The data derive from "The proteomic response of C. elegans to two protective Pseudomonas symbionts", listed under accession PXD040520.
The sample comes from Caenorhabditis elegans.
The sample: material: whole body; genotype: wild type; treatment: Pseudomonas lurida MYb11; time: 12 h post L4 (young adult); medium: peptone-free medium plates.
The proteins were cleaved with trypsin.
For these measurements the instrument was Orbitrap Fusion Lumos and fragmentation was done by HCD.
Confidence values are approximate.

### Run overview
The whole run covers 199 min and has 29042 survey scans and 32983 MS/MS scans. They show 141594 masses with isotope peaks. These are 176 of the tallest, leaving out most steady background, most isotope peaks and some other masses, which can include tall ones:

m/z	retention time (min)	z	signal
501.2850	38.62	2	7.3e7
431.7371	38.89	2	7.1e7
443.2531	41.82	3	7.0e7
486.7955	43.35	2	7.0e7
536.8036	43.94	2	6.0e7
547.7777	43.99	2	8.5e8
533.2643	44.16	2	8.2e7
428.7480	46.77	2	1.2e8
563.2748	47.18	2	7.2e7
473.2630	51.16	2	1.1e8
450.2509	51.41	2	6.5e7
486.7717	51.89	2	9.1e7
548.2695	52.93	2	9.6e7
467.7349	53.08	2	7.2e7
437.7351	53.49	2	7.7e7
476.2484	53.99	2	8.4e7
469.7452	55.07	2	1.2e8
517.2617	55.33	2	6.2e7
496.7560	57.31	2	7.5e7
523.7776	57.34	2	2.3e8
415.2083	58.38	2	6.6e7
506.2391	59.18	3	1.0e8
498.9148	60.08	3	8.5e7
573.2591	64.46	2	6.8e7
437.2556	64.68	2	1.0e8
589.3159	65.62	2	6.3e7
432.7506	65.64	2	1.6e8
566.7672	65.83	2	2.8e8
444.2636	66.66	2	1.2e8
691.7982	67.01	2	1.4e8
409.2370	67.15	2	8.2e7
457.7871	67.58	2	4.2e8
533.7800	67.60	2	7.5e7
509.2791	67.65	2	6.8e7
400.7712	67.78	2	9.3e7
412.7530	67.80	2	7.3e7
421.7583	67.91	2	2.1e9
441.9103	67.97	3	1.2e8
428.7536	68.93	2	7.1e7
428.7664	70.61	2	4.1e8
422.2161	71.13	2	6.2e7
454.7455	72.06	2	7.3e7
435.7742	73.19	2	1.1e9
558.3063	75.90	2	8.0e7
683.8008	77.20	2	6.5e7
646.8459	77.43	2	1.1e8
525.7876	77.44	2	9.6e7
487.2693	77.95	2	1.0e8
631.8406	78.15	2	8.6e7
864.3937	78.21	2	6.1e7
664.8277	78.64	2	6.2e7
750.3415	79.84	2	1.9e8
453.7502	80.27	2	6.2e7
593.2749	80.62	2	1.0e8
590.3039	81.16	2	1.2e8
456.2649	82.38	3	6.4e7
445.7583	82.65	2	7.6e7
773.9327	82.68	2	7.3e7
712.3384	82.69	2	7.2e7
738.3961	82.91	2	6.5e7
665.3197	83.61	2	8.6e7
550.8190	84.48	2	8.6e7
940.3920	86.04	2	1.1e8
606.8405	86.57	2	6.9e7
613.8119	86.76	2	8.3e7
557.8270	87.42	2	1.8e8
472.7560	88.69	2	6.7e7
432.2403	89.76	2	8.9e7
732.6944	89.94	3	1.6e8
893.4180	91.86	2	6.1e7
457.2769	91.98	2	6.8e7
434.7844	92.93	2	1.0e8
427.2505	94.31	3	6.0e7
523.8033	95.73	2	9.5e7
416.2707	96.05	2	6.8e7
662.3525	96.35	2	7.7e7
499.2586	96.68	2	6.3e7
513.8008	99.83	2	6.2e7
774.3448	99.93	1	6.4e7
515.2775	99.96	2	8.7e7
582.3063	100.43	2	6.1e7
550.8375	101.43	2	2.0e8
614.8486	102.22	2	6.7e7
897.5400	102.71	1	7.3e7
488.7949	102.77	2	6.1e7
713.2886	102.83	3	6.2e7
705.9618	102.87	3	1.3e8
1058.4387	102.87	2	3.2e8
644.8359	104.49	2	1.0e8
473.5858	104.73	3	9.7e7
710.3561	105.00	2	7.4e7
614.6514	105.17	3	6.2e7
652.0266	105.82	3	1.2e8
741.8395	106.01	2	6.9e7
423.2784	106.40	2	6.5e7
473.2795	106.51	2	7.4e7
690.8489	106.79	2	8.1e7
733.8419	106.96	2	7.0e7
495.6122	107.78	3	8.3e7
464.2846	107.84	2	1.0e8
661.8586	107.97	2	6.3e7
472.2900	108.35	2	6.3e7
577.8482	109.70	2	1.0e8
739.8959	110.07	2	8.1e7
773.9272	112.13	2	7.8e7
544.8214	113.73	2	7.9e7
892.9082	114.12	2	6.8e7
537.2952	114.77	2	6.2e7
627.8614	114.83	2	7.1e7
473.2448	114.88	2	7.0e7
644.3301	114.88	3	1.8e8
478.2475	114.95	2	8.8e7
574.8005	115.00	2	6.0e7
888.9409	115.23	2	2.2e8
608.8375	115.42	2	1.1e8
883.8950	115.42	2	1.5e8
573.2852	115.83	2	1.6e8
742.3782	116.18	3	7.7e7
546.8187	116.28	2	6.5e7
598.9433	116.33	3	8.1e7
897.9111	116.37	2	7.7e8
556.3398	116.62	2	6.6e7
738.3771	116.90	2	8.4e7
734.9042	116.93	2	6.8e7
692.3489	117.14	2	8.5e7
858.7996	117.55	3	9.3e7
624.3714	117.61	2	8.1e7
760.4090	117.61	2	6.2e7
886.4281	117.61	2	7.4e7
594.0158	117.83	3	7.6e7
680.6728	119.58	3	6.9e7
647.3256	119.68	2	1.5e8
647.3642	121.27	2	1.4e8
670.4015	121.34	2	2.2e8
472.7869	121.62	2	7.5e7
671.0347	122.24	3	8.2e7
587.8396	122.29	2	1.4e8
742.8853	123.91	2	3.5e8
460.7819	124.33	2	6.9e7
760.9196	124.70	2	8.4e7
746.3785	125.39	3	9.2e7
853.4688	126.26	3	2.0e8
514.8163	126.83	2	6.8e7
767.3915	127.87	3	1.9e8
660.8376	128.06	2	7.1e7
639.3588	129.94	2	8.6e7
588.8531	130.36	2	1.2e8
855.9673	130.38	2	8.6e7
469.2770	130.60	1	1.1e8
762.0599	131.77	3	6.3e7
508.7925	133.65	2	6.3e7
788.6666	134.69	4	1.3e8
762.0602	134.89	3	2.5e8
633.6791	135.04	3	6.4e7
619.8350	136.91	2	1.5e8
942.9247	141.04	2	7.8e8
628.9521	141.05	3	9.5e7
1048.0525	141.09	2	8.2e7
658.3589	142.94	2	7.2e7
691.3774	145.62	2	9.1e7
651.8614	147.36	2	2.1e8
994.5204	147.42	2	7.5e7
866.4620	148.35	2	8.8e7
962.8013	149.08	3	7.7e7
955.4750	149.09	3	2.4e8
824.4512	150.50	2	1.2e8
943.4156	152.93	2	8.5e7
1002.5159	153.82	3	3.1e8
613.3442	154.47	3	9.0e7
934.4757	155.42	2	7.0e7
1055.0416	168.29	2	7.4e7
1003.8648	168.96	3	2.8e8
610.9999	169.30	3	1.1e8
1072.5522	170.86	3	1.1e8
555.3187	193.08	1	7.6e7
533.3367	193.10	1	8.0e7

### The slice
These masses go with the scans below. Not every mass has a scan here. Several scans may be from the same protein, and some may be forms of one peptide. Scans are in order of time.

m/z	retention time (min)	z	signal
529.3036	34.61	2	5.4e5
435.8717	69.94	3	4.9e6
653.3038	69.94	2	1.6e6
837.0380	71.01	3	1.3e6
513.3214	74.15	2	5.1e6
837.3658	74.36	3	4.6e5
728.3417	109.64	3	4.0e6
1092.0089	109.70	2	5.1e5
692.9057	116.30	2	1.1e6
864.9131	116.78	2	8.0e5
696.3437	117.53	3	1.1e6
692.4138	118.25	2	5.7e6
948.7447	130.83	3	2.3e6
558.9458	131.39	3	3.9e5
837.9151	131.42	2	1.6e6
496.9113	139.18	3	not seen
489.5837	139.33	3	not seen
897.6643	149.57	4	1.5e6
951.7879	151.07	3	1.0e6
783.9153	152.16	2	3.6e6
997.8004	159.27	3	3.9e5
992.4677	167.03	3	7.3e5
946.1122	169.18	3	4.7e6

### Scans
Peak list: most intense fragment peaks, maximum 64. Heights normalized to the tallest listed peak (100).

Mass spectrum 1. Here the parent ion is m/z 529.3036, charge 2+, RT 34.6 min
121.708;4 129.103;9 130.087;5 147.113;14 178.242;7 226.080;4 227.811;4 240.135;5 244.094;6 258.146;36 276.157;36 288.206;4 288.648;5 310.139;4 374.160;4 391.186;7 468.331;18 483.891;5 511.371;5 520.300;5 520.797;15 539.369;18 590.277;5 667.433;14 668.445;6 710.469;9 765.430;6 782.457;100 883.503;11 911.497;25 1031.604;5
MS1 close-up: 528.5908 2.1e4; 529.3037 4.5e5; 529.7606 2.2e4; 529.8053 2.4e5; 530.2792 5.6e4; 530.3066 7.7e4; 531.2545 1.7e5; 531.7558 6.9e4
Peak assignments: 147.113 [y1]; 276.157 [y2]; 391.186 [y3]; 590.277 [y5]; 468.331 [b4]; 539.369 [b5]; 667.433 [b6]; 782.457 [b7]; 911.497 [b8]; 129.103 [y1-H2O]; 130.087 [y1-NH3]; 258.146 [y2-H2O]; 374.160 [y3-NH3]; 765.430 [b7-NH3]; 511.371 [a5]; 883.503 [a8]; 520.300 [prec-H2O++]; 520.797 [prec-NH3++]; 244.094 [int QD]
Sequences that fit:
#1 RVLVAQDEK (prob. 99%)
From: Probable electron transfer flavoprotein subunit alpha, mitochondrial (F27D4.1, Q93615)

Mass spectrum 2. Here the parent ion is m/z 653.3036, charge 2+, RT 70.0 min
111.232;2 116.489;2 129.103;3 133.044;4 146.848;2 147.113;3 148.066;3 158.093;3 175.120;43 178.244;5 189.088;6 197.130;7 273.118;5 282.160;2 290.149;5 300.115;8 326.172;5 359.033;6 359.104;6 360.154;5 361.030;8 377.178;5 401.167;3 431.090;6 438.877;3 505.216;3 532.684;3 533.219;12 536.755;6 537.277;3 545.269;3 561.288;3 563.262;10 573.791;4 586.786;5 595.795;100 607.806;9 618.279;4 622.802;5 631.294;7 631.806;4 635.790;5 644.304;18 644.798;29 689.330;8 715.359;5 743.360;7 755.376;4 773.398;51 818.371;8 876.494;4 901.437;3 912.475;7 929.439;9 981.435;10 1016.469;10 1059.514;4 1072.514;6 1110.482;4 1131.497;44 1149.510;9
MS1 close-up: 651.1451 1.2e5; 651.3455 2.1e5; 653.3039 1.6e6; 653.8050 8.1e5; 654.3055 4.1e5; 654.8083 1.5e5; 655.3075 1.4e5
Peak assignments: 175.120 [y1]; 290.149 [y2]; 377.178 [y3]; 563.262 [y4]; 773.398 [y6]; 545.269 [y8++]; 595.795 [y9++]; 533.219 [b4]; 743.360 [b6]; 929.439 [b7]; 1016.469 [b8]; 1131.497 [b9]; 158.093 [y1-NH3]; 273.118 [y2-NH3]; 360.154 [y3-NH3]; 912.475 [y7-NH3]; 1072.514 [y8-NH3]; 536.755 [y8-NH3++]; 586.786 [y9-H2O++]; 359.104 [b3-H2O]; 189.088 [a2]; 715.359 [a6]; 901.437 [a7]; 644.304 [prec-H2O++]; 644.798 [prec-NH3++]; 133.044 [Imm-C(cam)]
Sequences that fit:
#1 DTC[Carbamidomethyl]RPLWSDR (prob. 99%)
From: ET module (gfi-1, Q94246)

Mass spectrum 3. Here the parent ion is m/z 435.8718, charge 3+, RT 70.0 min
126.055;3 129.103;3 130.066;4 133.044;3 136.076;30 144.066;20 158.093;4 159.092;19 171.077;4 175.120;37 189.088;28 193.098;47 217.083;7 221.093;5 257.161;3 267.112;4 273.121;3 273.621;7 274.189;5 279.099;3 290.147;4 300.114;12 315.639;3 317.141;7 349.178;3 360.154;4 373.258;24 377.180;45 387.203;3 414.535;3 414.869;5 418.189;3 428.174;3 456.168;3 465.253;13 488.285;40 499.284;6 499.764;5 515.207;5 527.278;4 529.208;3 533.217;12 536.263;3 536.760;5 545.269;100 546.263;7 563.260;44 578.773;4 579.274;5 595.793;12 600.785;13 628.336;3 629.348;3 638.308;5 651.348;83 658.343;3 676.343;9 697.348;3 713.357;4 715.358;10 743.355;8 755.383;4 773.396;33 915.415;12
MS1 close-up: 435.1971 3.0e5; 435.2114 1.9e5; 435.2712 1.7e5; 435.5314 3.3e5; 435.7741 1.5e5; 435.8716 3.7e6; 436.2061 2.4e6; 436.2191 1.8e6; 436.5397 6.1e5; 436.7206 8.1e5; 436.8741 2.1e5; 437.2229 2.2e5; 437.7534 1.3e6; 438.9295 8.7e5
Same neutral mass as scan 2, at another charge and at about the same time. Shared peaks include that scan's b6, y1, y2, y3, y4, y6, y8++ and y9++.
Peak assignments: 175.120 [y1]; 290.147 [y2]; 377.180 [y3]; 563.260 [y4]; 676.343 [y5]; 773.396 [y6]; 387.203 [y6++]; 465.253 [y7++]; 545.269 [y8++]; 595.793 [y9++]; 217.083 [b2]; 533.217 [b4]; 267.112 [b4++]; 315.639 [b5++]; 743.355 [b6]; 158.093 [y1-NH3]; 273.121 [y2-NH3]; 360.154 [y3-NH3]; 273.621 [y4-NH3++]; 755.383 [y6-H2O]; 536.263 [y8-H2O++]; 536.760 [y8-NH3++]; 515.207 [b4-H2O]; 189.088 [a2]; 715.358 [a6]; 317.141 [int C[Carbamidomethyl]R]; 418.189 [int TC[Carbamidomethyl]R]; 527.278 [int C[Carbamidomethyl]RPL]; 133.044 [Imm-C(cam)]; 159.092 [Imm-W]
Sequences that fit:
#1 DTC[Carbamidomethyl]RPLWSDR (prob. 99%)
From: ET module (gfi-1, Q94246)

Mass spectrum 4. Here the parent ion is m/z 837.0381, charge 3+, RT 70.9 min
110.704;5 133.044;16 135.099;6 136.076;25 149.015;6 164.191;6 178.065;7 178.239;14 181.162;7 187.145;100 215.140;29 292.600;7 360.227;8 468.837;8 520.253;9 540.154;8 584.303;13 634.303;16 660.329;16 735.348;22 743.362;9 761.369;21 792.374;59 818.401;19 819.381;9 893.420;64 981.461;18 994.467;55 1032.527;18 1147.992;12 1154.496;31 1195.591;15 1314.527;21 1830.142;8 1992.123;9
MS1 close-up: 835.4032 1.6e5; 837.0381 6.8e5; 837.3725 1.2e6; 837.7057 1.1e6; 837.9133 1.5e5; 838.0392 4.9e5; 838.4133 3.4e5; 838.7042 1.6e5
Peak assignments: 360.227 [y3]; 520.253 [y4]; 634.303 [y5]; 735.348 [y6]; 792.374 [y7]; 893.420 [y8]; 994.467 [y9]; 1154.496 [y10]; 1314.527 [y11]; 1147.992 [y20++]; 215.140 [b2]; 761.369 [b7]; 1032.527 [b10]; 1195.591 [b11]; 743.362 [b7-H2O]; 187.145 [a2]; 133.044 [Imm-C(cam)]; 136.076 [Imm-Y]
Sequences that fit:
#1 TISTDKDITGYC[Carbamidomethyl]C[Carbamidomethyl]TTGTNC[Carbamidomethyl]NVK (prob. 99%)
From: ET module (gfi-1, Q94246)

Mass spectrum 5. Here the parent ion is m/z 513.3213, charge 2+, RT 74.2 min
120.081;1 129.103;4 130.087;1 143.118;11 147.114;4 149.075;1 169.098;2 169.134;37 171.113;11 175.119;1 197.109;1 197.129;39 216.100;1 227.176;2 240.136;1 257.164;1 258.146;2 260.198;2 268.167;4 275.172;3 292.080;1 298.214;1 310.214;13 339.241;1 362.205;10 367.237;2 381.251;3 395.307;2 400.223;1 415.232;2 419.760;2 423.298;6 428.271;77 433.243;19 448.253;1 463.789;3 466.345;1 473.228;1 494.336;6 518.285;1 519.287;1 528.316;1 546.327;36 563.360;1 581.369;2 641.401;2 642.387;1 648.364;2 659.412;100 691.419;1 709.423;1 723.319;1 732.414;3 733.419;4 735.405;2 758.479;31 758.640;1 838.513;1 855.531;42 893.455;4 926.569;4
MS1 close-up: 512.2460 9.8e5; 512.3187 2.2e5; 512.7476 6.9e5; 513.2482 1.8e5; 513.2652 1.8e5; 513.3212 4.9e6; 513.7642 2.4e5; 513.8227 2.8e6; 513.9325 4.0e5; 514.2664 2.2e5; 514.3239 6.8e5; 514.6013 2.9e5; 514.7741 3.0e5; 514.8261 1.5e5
Peak assignments: 147.114 [y1]; 275.172 [y2]; 362.205 [y3]; 433.243 [y4]; 546.327 [y5]; 659.412 [y6]; 758.479 [y7]; 855.531 [y8]; 428.271 [y8++]; 926.569 [y9]; 463.789 [y9++]; 171.113 [b2]; 268.167 [b3]; 367.237 [b4]; 129.103 [y1-H2O]; 130.087 [y1-NH3]; 257.164 [y2-H2O]; 258.146 [y2-NH3]; 415.232 [y4-H2O]; 528.316 [y5-H2O]; 641.401 [y6-H2O]; 642.387 [y6-NH3]; 838.513 [y8-NH3]; 419.760 [y8-NH3++]; 143.118 [a2]; 339.241 [a4]; 169.098 [int AP]; 169.134 [int PV-CO]; 197.129 [int PV]; 216.100 [int SQ]; 227.176 [int IL]; 298.214 [int ILA]; 310.214 [int PVI]; 381.251 [int APVI]; 400.223 [int LASQ]; 423.298 [int PVIL]; 494.336 [int PVILA]; 581.369 [int PVILAS]
Sequences that fit:
#1 VAPVILASQK (prob. 99%)
From: Probable electron transfer flavoprotein subunit alpha, mitochondrial (F27D4.1, Q93615)

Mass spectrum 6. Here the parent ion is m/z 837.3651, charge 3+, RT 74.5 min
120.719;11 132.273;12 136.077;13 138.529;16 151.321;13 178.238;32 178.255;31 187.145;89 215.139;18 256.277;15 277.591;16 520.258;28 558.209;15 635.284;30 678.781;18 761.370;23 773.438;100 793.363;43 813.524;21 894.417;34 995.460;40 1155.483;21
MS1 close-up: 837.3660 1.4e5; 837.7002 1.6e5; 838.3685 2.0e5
Against scan 4, this peptide measures about 0.98 Da heavier. The peaks in common include that scan's b2, b7 and y4. Moved by the same mass: that scan's y5 to 635.284, y7 to 793.363, y9 to 995.460, y10 to 1155.483.
Peak assignments: 520.258 [y4]; 635.284 [y5]; 793.363 [y7]; 995.460 [y9]; 1155.483 [y10]; 215.139 [b2]; 761.370 [b7]; 187.145 [a2]; 136.077 [Imm-Y]
Sequences that fit:
#1 TISTDKDITGYC[Carbamidomethyl]C[Carbamidomethyl]TTGTN[Deamidated]C[Carbamidomethyl]NVK (prob. 85%)
#2 TISTDKDITGYC[Carbamidomethyl]C[Carbamidomethyl]TTGTNC[Carbamidomethyl]N[Deamidated]VK (prob. 5%)
From: ET module (gfi-1, Q94246)

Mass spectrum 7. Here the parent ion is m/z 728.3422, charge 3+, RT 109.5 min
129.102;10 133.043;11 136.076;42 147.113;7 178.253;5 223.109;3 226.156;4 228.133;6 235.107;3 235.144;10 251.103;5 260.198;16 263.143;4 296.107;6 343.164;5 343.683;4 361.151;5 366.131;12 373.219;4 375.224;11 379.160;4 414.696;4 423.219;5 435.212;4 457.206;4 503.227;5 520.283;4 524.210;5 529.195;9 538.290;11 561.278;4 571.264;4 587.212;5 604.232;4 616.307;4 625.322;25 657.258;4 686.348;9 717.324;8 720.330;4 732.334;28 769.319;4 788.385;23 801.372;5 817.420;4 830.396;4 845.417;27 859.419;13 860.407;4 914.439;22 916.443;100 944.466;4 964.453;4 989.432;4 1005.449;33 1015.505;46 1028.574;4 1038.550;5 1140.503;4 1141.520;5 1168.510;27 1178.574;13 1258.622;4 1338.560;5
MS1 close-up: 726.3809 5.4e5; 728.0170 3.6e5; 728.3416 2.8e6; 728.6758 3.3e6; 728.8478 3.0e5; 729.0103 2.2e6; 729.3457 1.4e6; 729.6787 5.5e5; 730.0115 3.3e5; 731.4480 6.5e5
Peak assignments: 147.113 [y1]; 260.198 [y2]; 375.224 [y3]; 538.290 [y4]; 625.322 [y5]; 788.385 [y6]; 859.419 [y7]; 916.443 [y8]; 1015.505 [y9]; 1178.574 [y10]; 226.156 [b2]; 732.334 [b7]; 845.417 [b8]; 1005.449 [b9]; 503.227 [b9++]; 1168.510 [b10]; 129.102 [y1-H2O]; 520.283 [y4-H2O]; 414.696 [b8-NH3++]; 817.420 [a8]; 223.109 [int YS-CO]; 228.133 [int NL]; 235.107 [int AY]; 251.103 [int YS]; 366.131 [int SYD]; 379.160 [int GAYS]; 529.195 [int YSYD]; 133.043 [Imm-C(cam)]; 136.076 [Imm-Y]
Sequences that fit:
#1 KPYGDGNLC[Carbamidomethyl]YVGAYSYDLK (prob. 99%)
From: ET module (gfi-1, Q94246)

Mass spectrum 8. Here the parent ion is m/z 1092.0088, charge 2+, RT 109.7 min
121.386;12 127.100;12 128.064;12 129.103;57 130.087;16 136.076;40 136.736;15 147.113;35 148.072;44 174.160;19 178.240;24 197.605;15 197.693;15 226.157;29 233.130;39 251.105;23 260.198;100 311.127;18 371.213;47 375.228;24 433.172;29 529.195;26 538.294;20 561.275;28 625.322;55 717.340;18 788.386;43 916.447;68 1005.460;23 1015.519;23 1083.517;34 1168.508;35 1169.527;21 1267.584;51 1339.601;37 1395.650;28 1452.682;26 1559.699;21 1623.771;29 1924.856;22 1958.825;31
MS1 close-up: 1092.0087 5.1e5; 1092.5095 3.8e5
The same neutral mass as scan 7, in a different charge state and at about the same time. The peaks in common include scan 7's y1, y2, y3, y4, y5, y6, y8 and y9.
Peak assignments: 147.113 [y1]; 260.198 [y2]; 375.228 [y3]; 538.294 [y4]; 625.322 [y5]; 788.386 [y6]; 916.447 [y8]; 1015.519 [y9]; 226.157 [b2]; 561.275 [b5]; 1005.460 [b9]; 1168.508 [b10]; 1267.584 [b11]; 1395.650 [b13]; 129.103 [y1-H2O]; 130.087 [y1-NH3]; 717.340 [y12-H2O++]; 371.213 [b3-H2O]; 1083.517 [prec-NH3++]; 251.105 [int YS]; 433.172 [int PYGD]; 529.195 [int YSYD]; 136.076 [Imm-Y]
Sequences that fit:
#1 KPYGDGNLC[Carbamidomethyl]YVGAYSYDLK (prob. 99%)
From: ET module (gfi-1, Q94246)

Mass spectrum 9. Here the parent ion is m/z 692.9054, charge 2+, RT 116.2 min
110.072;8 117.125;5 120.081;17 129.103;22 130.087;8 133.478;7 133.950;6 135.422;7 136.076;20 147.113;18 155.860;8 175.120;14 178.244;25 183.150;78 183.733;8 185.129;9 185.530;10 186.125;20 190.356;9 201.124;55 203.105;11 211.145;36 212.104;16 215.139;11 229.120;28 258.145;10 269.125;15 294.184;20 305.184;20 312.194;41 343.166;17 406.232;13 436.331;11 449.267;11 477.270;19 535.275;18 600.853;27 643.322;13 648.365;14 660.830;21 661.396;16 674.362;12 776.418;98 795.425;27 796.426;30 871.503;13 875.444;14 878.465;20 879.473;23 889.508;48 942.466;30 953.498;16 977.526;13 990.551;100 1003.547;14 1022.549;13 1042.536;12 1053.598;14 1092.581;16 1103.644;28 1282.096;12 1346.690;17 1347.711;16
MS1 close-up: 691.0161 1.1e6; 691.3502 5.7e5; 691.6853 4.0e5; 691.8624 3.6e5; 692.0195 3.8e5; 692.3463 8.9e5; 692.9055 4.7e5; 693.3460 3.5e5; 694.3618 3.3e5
Peak assignments: 147.113 [y1]; 305.184 [y3]; 477.270 [y5]; 661.396 [y7]; 776.418 [y8]; 889.508 [y9]; 990.551 [y10]; 1103.644 [y11]; 600.853 [y12++]; 185.129 [b2]; 129.103 [y1-H2O]; 130.087 [y1-NH3]; 871.503 [y9-H2O]; 294.184 [int PIT-H2O]; 312.194 [int PIT]
Sequences that fit:
#1 LAPITLN[Deamidated]AITAASK (prob. 98%)
From: Probable electron transfer flavoprotein subunit alpha, mitochondrial (F27D4.1, Q93615)

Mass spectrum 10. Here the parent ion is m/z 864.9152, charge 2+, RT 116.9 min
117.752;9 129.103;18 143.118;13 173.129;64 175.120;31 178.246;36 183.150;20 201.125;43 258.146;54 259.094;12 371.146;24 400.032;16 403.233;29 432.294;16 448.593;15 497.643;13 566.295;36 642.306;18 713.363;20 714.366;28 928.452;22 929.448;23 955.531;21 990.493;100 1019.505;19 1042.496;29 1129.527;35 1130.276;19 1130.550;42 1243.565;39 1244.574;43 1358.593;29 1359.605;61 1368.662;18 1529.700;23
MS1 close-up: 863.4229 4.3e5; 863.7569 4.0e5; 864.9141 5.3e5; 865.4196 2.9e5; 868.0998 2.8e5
Peak assignments: 175.120 [y1]; 403.233 [y3]; 566.295 [y4]; 713.363 [y5]; 928.452 [y7]; 1042.496 [y8]; 1129.527 [y9]; 1243.565 [y10]; 1358.593 [y11]; 201.125 [b2]; 258.146 [b3]; 173.129 [a2]; 929.448 [y7 M+1]; 1244.574 [y10 M+1]
Sequences that fit:
#1 SLGLDNSNNTFYLDR (prob. 99%)
From: ET module (gfi-1, Q94246)

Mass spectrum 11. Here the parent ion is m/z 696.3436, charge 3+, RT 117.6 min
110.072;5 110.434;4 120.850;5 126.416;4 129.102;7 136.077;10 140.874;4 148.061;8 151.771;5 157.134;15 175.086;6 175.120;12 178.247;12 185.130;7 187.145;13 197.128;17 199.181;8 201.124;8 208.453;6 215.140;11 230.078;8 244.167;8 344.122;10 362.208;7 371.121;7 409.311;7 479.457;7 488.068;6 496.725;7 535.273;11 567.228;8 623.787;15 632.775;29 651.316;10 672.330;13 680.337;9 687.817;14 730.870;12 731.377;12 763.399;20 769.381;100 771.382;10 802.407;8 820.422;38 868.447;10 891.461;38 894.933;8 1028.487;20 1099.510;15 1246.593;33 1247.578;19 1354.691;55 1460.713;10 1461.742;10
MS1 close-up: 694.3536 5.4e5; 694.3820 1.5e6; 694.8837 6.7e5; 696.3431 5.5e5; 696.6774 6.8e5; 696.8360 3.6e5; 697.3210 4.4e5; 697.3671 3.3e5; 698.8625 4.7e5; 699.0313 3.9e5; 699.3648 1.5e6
Peak assignments: 175.120 [y1]; 535.273 [y4]; 672.330 [y5]; 769.381 [y6]; 868.447 [y7]; 1028.487 [y8]; 1099.510 [y9]; 1246.593 [y10]; 623.787 [y10++]; 680.337 [y11++]; 1460.713 [y12]; 730.870 [y12++]; 894.933 [y15++]; 185.130 [b2]; 771.382 [y13-H2O++]; 157.134 [a2]; 187.145 [int TL-CO]; 197.128 [int VP]; 201.124 [int VT]; 215.140 [int TL]; 230.078 [int ND]; 344.122 [int NDN]; 362.208 [int TLF]; 110.072 [Imm-H]; 731.377 [y12++ M+1]
Sequences that fit:
#1 IANDNVTLFAC[Carbamidomethyl]VPHSLC[Carbamidomethyl]R (prob. 99%)
From: ET module (gfi-1, Q94246)

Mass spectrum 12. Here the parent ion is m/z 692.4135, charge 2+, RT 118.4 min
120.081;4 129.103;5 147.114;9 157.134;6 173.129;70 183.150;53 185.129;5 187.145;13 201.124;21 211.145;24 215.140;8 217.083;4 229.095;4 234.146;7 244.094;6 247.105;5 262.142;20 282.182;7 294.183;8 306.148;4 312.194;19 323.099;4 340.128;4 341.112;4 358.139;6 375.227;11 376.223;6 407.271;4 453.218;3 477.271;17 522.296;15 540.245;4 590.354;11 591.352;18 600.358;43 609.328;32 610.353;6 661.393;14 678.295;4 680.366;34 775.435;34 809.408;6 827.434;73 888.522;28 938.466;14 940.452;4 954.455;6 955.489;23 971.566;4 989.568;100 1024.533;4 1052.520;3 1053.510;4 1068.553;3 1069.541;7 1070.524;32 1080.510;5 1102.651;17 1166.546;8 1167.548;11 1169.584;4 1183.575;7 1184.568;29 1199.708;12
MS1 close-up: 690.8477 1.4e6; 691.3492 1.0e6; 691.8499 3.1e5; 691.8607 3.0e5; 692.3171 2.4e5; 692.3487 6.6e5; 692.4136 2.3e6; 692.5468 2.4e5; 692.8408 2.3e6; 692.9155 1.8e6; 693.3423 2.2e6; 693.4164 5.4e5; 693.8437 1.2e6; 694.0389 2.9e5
Compared with scan 9, the neutral mass is about 0.98 Da lighter. Recurring here: that scan's b2, y1, y5 and y7. Shifted by that mass, divided by the ion's charge: that scan's y8 to 775.435, y9 to 888.522, y10 to 989.568, y11 to 1102.651, y12++ to 600.358.
Peak assignments: 147.114 [y1]; 234.146 [y2]; 376.223 [y4]; 477.271 [y5]; 590.354 [y6]; 661.393 [y7]; 775.435 [y8]; 888.522 [y9]; 989.568 [y10]; 1102.651 [y11]; 1199.708 [y12]; 600.358 [y12++]; 185.129 [b2]; 282.182 [b3]; 129.103 [y1-H2O]; 971.566 [y10-H2O]; 591.352 [y12-H2O++]; 157.134 [a2]; 294.183 [int PIT-H2O]; 312.194 [int PIT]
Sequences that fit:
#1 LAPITLNAITAASK (prob. 99%)
From: Probable electron transfer flavoprotein subunit alpha, mitochondrial (F27D4.1, Q93615)

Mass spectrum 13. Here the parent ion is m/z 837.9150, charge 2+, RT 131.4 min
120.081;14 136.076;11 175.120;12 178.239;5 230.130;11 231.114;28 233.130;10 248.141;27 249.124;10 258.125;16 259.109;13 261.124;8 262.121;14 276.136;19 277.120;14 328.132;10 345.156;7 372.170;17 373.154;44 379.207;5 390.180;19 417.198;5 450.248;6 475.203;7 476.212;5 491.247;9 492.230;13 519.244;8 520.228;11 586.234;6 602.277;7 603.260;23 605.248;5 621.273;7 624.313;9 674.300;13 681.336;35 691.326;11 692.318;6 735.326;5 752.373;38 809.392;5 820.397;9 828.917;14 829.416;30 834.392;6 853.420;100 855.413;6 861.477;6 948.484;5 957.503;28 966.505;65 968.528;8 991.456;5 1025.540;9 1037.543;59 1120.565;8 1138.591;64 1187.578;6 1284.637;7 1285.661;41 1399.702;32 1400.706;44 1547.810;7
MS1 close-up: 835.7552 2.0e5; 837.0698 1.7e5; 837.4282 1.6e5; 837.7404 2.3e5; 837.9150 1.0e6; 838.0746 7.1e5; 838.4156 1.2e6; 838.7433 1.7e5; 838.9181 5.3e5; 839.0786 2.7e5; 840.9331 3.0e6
Peak assignments: 175.120 [y1]; 379.207 [y3]; 450.248 [y4]; 624.313 [y6]; 681.336 [y7]; 752.373 [y8]; 853.420 [y9]; 966.505 [y10]; 1037.543 [y11]; 1138.591 [y12]; 1285.661 [y13]; 1399.702 [y14]; 276.136 [b2]; 390.180 [b3]; 258.125 [b2-H2O]; 259.109 [b2-NH3]; 372.170 [b3-H2O]; 373.154 [b3-NH3]; 621.273 [b5-NH3]; 691.326 [b6-H2O]; 248.141 [a2]; 828.917 [prec-H2O++]; 231.114 [int FT-H2O]; 249.124 [int FT]; 262.121 [int FN]; 120.081 [Imm-F]; 1400.706 [y14 M+1]
Sequences that fit:
#1 QFNFTAITAGSSAFGR (prob. 99%)
From: Probable electron transfer flavoprotein subunit alpha, mitochondrial (F27D4.1, Q93615)

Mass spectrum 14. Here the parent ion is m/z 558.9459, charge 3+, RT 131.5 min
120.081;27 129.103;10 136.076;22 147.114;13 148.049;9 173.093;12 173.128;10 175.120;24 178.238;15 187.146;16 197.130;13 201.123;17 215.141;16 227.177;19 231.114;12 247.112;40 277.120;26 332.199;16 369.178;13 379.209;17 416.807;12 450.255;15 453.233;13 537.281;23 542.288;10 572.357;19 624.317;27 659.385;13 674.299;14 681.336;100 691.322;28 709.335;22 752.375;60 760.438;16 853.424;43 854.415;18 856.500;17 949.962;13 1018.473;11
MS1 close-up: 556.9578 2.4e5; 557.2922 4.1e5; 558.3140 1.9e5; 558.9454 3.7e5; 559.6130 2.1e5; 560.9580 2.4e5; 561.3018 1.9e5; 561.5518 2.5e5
The same neutral mass as scan 13, in a different charge state and at about the same time. Shared peaks include that scan's y1, y3, y4, y6, y7, y8 and y9.
Peak assignments: 175.120 [y1]; 379.209 [y3]; 450.255 [y4]; 537.281 [y5]; 624.317 [y6]; 681.336 [y7]; 752.375 [y8]; 853.424 [y9]; 709.335 [b6]; 691.322 [b6-H2O]; 173.093 [int TA]; 187.146 [int IT-CO]; 197.130 [int IT-H2O]; 215.141 [int IT]; 120.081 [Imm-F]
Sequences that fit:
#1 QFNFTAITAGSSAFGR (prob. 99%)
From: Probable electron transfer flavoprotein subunit alpha, mitochondrial (F27D4.1, Q93615)

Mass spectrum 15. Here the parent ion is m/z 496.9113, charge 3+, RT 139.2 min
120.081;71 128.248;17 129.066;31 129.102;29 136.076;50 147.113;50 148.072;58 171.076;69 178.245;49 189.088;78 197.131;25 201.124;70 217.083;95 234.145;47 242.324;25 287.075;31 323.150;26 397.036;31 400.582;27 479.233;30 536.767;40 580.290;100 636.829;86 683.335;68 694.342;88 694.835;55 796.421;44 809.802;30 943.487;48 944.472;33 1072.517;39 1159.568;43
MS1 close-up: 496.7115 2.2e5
Peak assignments: 147.113 [y1]; 234.145 [y2]; 683.335 [y6]; 796.421 [y7]; 943.487 [y8]; 1072.517 [y9]; 536.767 [y9++]; 1159.568 [y10]; 580.290 [y10++]; 636.829 [y11++]; 694.342 [y12++]; 217.083 [b2]; 129.102 [y1-H2O]; 189.088 [a2]; 201.124 [int LS]; 120.081 [Imm-F]
Sequences that fit:
#1 TDLSEFLGQELSK with a sodium ion in place of a proton (+21.982 Da) (unlocalised) (prob. 90%)
From: Probable electron transfer flavoprotein subunit alpha, mitochondrial (F27D4.1, Q93615)

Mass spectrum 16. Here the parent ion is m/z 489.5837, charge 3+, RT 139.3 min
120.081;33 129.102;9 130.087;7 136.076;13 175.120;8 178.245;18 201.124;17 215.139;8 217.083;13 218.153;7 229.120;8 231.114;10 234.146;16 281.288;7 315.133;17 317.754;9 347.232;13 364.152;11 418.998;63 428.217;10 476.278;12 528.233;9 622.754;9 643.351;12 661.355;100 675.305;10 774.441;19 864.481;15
Relative to scan 15, the neutral mass is about 21.98 Da lighter. Shared peaks include that scan's b2 and y2. Moved by the same mass: that scan's y6 to 661.355, y7 to 774.441.
Peak assignments: 234.146 [y2]; 347.232 [y3]; 476.278 [y4]; 661.355 [y6]; 774.441 [y7]; 217.083 [b2]; 129.102 [y1-H2O]; 130.087 [y1-NH3]; 643.351 [y6-H2O]; 528.233 [b5-H2O]; 675.305 [b6-H2O]; 201.124 [int LS]; 229.120 [int DL]; 315.133 [int GQE]; 364.152 [int SEF]; 428.217 [int LGQE]; 120.081 [Imm-F]
Sequences that fit:
#1 TDLSEFLGQELSK (prob. 99%)
From: Probable electron transfer flavoprotein subunit alpha, mitochondrial (F27D4.1, Q93615)

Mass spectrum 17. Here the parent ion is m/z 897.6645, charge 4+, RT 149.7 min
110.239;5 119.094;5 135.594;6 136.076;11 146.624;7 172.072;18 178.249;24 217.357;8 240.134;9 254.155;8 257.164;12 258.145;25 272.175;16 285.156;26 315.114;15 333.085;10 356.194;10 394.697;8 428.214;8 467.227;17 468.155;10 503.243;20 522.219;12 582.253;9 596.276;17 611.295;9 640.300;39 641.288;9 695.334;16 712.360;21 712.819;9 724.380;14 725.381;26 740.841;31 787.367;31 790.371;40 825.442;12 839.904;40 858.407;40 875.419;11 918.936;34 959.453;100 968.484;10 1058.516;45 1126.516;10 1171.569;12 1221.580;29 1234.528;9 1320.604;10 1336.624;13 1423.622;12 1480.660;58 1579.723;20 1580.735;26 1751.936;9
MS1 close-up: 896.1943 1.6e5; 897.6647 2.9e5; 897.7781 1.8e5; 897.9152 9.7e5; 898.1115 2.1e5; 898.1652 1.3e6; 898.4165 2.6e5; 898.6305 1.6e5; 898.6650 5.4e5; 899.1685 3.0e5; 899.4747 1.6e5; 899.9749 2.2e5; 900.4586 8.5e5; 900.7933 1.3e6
Peak assignments: 272.175 [y2]; 503.243 [y4]; 640.300 [y5]; 787.367 [y6]; 858.407 [y7]; 959.453 [y8]; 1058.516 [y9]; 1221.580 [y10]; 611.295 [y10++]; 1336.624 [y11]; 1423.622 [y12]; 1480.660 [y13]; 740.841 [y13++]; 1579.723 [y14]; 790.371 [y14++]; 839.904 [y15++]; 875.419 [y16++]; 918.936 [y17++]; 968.484 [y18++]; 172.072 [b2]; 285.156 [b3]; 356.194 [b4]; 712.360 [b8]; 825.442 [b9]; 1320.604 [b13]; 467.227 [b6-NH3]; 596.276 [b7-NH3]; 695.334 [b8-NH3]; 257.164 [a3]; 240.134 [int VSA-H2O]; 258.145 [int VSA]; 333.085 [int C[Carbamidomethyl]DG]; 136.076 [Imm-Y]; 1580.735 [y14 M+1]
Sequences that fit:
#1 GNIAGAEVLC[Carbamidomethyl]DGYC[Carbamidomethyl]ATVSAVVGSDYVTAFHC[Carbamidomethyl]APR (prob. 99%)
From: ET module (gfi-1, Q94246)

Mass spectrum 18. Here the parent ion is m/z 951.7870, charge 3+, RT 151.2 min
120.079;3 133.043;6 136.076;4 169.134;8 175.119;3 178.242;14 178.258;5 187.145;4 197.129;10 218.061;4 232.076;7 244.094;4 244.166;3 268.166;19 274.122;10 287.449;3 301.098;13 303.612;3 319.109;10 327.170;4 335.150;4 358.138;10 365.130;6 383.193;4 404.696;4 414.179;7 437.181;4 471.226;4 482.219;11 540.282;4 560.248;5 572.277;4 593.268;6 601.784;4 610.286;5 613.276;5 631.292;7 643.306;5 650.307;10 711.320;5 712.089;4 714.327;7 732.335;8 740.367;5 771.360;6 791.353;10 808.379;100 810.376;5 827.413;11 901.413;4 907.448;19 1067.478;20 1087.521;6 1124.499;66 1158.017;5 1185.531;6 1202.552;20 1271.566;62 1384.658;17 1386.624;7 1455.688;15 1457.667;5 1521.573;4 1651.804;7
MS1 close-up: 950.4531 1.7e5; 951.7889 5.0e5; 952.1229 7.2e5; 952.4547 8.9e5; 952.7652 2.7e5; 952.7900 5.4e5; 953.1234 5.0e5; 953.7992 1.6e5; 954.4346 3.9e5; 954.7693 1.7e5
Peak assignments: 175.119 [y1]; 335.150 [y2]; 482.219 [y3]; 711.320 [y5]; 808.379 [y6]; 404.696 [y6++]; 907.448 [y7]; 1067.478 [y8]; 1124.499 [y9]; 1271.566 [y10]; 1384.658 [y11]; 1455.688 [y12]; 1651.804 [y14]; 232.076 [b2]; 319.109 [b3]; 560.248 [b5]; 631.292 [b6]; 732.335 [b7]; 1087.521 [b10]; 1202.552 [b11]; 791.353 [y6-NH3]; 301.098 [b3-H2O]; 414.179 [b4-H2O]; 613.276 [b6-H2O]; 714.327 [b7-H2O]; 827.413 [b8-H2O]; 1185.531 [b11-NH3]; 133.043 [a1]; 169.134 [int PV-CO]; 197.129 [int PV]; 218.061 [int GC[Carbamidomethyl]]; 244.094 [int QD]; 268.166 [int PVA]; 358.138 [int NQD]; 365.130 [int FGC[Carbamidomethyl]]; 383.193 [int DPVA]; 120.079 [Imm-F]
Sequences that fit:
#1 C[Carbamidomethyl]ASIQATLNQDPVAIFGC[Carbamidomethyl]VPTQFC[Carbamidomethyl]R (prob. 99%)
From: ET module (gfi-1, Q94246)

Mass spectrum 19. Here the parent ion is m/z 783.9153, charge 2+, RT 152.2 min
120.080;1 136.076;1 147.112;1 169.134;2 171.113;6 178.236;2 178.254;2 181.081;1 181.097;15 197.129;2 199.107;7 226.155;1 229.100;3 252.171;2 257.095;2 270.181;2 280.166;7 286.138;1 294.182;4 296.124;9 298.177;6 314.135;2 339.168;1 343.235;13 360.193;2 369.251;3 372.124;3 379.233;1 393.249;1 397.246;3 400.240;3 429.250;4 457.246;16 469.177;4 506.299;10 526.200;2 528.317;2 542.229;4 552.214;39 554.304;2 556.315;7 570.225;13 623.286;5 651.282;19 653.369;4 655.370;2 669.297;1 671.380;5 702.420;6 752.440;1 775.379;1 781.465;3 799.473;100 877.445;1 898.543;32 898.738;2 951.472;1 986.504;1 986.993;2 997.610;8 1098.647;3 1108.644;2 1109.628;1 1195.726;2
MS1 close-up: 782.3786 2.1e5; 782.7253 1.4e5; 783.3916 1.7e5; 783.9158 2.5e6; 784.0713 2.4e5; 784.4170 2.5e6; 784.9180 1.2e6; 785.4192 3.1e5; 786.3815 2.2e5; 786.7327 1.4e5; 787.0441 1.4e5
Peak assignments: 147.112 [y1]; 343.235 [y3]; 506.299 [y4]; 702.420 [y6]; 799.473 [y7]; 400.240 [y7++]; 898.543 [y8]; 997.610 [y9]; 257.095 [b2]; 372.124 [b3]; 469.177 [b4]; 570.225 [b5]; 669.297 [b6]; 552.214 [b5-H2O]; 651.282 [b6-H2O]; 229.100 [a2]; 542.229 [a5]; 169.134 [int VP-CO]; 171.113 [int PT-CO]; 181.097 [int PT-H2O]; 197.129 [int VP]; 199.107 [int PT]; 280.166 [int PTV-H2O]; 294.182 [int VPP]; 296.124 [int DPT-H2O]; 298.177 [int PTV]; 314.135 [int DPT]; 360.193 [int PVY]; 393.249 [int VVPP]; 397.246 [int PTVV]; 457.246 [int PPVY]; 556.315 [int PVYPV]; 653.369 [int PPVYPV]; 136.076 [Imm-Y]
Sequences that fit:
#1 C[Pyro-carbamidomethyl]IDPTVVPPVYPVK (prob. 75%)
#2 something else (prob. 25%)
From: ET module (gfi-1, Q94246), if the peptide is right

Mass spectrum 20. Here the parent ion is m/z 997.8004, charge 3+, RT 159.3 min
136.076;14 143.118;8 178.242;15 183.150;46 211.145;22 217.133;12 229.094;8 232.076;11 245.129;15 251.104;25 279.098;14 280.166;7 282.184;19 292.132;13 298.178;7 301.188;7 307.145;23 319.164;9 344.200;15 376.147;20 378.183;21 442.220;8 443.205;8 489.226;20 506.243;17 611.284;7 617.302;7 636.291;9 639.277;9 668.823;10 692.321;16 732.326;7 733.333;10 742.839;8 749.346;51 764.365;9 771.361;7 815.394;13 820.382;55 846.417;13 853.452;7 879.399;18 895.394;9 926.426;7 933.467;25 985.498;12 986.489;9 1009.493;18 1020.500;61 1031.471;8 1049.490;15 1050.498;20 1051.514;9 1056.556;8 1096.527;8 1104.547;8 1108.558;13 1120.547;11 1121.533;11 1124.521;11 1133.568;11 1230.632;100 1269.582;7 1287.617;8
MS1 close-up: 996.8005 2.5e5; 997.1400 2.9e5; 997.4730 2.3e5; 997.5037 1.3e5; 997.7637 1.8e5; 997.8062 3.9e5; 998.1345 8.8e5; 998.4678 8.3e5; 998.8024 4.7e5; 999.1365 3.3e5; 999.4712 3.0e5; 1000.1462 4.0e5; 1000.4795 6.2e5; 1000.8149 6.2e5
Peak assignments: 307.145 [y2]; 378.183 [y3]; 506.243 [y4]; 692.321 [y5]; 749.346 [y6]; 820.382 [y7]; 933.467 [y8]; 1020.500 [y9]; 1133.568 [y10]; 1230.632 [y11]; 279.098 [b2]; 376.147 [b3]; 1124.521 [b10]; 732.326 [y6-NH3]; 1269.582 [b11-H2O]; 251.104 [a2]; 1096.527 [a10]; 183.150 [int PI-CO]; 211.145 [int PI]; 229.094 [int NN]; 232.076 [int AC[Carbamidomethyl]]; 280.166 [int PIS-H2O]; 282.184 [int PIA]; 292.132 [int FSG]; 298.178 [int PIS]; 443.205 [int AGWQ]; 136.076 [Imm-Y]
Sequences that fit:
#1 DYPIAC[Carbamidomethyl]FSGLYVNNM[Oxidation]PISIAGWQAC[Carbamidomethyl]K (prob. 99%)
From: ET module (gfi-1, Q94246)

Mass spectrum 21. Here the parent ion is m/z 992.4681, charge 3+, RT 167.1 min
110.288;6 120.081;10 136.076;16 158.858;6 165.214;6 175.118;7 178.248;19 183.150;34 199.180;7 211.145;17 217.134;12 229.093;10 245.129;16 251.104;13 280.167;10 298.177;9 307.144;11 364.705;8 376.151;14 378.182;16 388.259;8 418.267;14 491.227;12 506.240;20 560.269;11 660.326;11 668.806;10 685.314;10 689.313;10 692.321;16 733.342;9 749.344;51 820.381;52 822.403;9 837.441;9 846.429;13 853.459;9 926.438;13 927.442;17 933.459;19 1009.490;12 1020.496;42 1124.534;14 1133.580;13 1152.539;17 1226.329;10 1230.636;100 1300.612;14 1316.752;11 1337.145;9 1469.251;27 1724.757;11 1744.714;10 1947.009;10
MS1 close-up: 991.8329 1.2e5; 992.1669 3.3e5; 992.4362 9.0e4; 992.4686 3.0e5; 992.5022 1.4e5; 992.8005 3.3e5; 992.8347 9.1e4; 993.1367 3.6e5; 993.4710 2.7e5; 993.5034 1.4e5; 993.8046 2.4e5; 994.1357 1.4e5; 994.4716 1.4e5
Relative to scan 20, the neutral mass is about 16.00 Da lighter. Recurring here: scan 20's y4, y5, y6, y7, y8, y9, y10 and y11.
Peak assignments: 307.144 [y2]; 378.182 [y3]; 506.240 [y4]; 692.321 [y5]; 749.344 [y6]; 820.381 [y7]; 933.459 [y8]; 1020.496 [y9]; 1133.580 [y10]; 1230.636 [y11]; 376.151 [b3]; 560.269 [b5]; 251.104 [a2]; 183.150 [int PI-CO]; 211.145 [int PI]; 229.093 [int NN]; 280.167 [int PIS-H2O]; 298.177 [int PIS]; 491.227 [int YVNN]; 120.081 [Imm-F]; 136.076 [Imm-Y]
Sequences that fit:
#1 DYPIAC[Carbamidomethyl]FSGLYVNNMPISIAGWQAC[Carbamidomethyl]K (prob. 99%)
From: ET module (gfi-1, Q94246)

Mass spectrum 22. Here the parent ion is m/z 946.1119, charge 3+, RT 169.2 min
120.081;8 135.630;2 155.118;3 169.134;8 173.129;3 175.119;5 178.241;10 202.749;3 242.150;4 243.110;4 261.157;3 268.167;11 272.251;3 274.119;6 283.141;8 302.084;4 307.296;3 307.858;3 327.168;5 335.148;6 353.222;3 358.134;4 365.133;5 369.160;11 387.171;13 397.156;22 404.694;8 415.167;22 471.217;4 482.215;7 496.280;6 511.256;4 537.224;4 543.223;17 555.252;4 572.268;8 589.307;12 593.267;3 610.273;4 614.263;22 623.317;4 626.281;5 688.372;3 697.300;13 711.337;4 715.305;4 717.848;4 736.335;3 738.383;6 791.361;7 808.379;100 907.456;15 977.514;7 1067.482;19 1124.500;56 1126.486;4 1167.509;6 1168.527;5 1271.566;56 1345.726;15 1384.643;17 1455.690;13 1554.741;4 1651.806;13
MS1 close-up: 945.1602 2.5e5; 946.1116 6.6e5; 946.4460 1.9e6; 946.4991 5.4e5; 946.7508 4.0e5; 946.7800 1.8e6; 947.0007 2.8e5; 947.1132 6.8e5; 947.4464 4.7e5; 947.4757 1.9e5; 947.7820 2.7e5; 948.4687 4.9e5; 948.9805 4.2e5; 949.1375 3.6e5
Compared with scan 18, this peptide measures about 17.03 Da lighter. The peaks in common include that scan's y6++, y7, y8, y9, y10, y11, y12 and y14. Moved by the same mass: scan 18's b3 to 302.084, b5 to 543.223, b6 to 614.263, b7 to 715.305.
Peak assignments: 175.119 [y1]; 335.148 [y2]; 482.215 [y3]; 610.273 [y4]; 711.337 [y5]; 808.379 [y6]; 404.694 [y6++]; 907.456 [y7]; 1067.482 [y8]; 1124.500 [y9]; 1271.566 [y10]; 1384.643 [y11]; 1455.690 [y12]; 1554.741 [y13]; 1651.806 [y14]; 302.084 [b3]; 415.167 [b4]; 543.223 [b5]; 614.263 [b6]; 715.305 [b7]; 791.361 [y6-NH3]; 397.156 [b4-H2O]; 697.300 [b7-H2O]; 1167.509 [b11-H2O]; 387.171 [a4]; 242.150 [int IQ]; 243.110 [int NQ]; 268.167 [int PVA]; 327.168 [int PTQ]; 358.134 [int NQD]; 471.217 [int LNQD]; 120.081 [Imm-F]
Sequences that fit:
#1 C[Pyro-carbamidomethyl]ASIQATLNQDPVAIFGC[Carbamidomethyl]VPTQFC[Carbamidomethyl]R (prob. 70%)
#2 something else (prob. 30%)
From: ET module (gfi-1, Q94246), if the peptide is right

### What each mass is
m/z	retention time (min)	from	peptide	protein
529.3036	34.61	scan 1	RVLVAQDEK	F27D4.1
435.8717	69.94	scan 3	DTC[Carbamidomethyl]RPLWSDR	gfi-1
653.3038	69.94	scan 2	DTC[Carbamidomethyl]RPLWSDR	gfi-1
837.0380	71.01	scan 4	TISTDKDITGYC[Carbamidomethyl]C[Carbamidomethyl]TTGTNC[Carbamidomethyl]NVK	gfi-1
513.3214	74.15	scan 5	VAPVILASQK	F27D4.1
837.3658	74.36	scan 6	TISTDKDITGYC[Carbamidomethyl]C[Carbamidomethyl]TTGTN[Deamidated]C[Carbamidomethyl]NVK (site uncertain)	gfi-1
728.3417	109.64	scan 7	KPYGDGNLC[Carbamidomethyl]YVGAYSYDLK	gfi-1
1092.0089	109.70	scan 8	KPYGDGNLC[Carbamidomethyl]YVGAYSYDLK	gfi-1
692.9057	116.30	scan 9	LAPITLN[Deamidated]AITAASK	F27D4.1
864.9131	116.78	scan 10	SLGLDNSNNTFYLDR	gfi-1
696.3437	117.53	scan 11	IANDNVTLFAC[Carbamidomethyl]VPHSLC[Carbamidomethyl]R	gfi-1
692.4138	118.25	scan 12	LAPITLNAITAASK	F27D4.1
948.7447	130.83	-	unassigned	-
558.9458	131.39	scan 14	QFNFTAITAGSSAFGR	F27D4.1
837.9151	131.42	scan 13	QFNFTAITAGSSAFGR	F27D4.1
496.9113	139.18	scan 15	TDLSEFLGQELSK plus a sodium ion in place of a proton (+21.982 Da), site not determined	F27D4.1
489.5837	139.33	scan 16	TDLSEFLGQELSK	F27D4.1
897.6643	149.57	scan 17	GNIAGAEVLC[Carbamidomethyl]DGYC[Carbamidomethyl]ATVSAVVGSDYVTAFHC[Carbamidomethyl]APR	gfi-1
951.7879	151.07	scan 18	C[Carbamidomethyl]ASIQATLNQDPVAIFGC[Carbamidomethyl]VPTQFC[Carbamidomethyl]R	gfi-1
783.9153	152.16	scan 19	C[Pyro-carbamidomethyl]IDPTVVPPVYPVK (uncertain)	gfi-1, if the peptide is right
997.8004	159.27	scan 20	DYPIAC[Carbamidomethyl]FSGLYVNNM[Oxidation]PISIAGWQAC[Carbamidomethyl]K	gfi-1
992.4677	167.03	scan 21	DYPIAC[Carbamidomethyl]FSGLYVNNMPISIAGWQAC[Carbamidomethyl]K	gfi-1
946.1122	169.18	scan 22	C[Pyro-carbamidomethyl]ASIQATLNQDPVAIFGC[Carbamidomethyl]VPTQFC[Carbamidomethyl]R (uncertain)	gfi-1, if the peptide is right

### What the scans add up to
- Scans 1, 5, 9, 12, 13, 14, 15 and 16: 5 peptides of Probable electron transfer flavoprotein subunit alpha, mitochondrial (F27D4.1, Q93615). These scans cover residues 34-47, 76-84, 93-118 and 195-207 of its 332 residues.
- Scans 2, 3, 4, 6, 7, 8, 10, 11, 17, 18, 20 and 21: 8 peptides of ET module (gfi-1, Q94246). These scans cover residues 723-756, 761-775, 897-915, 1134-1151, 1514-1538, 1588-1613, 1738-1747 and 1929-1950 of its 2153 residues. Scans 19 and 22 may belong here too.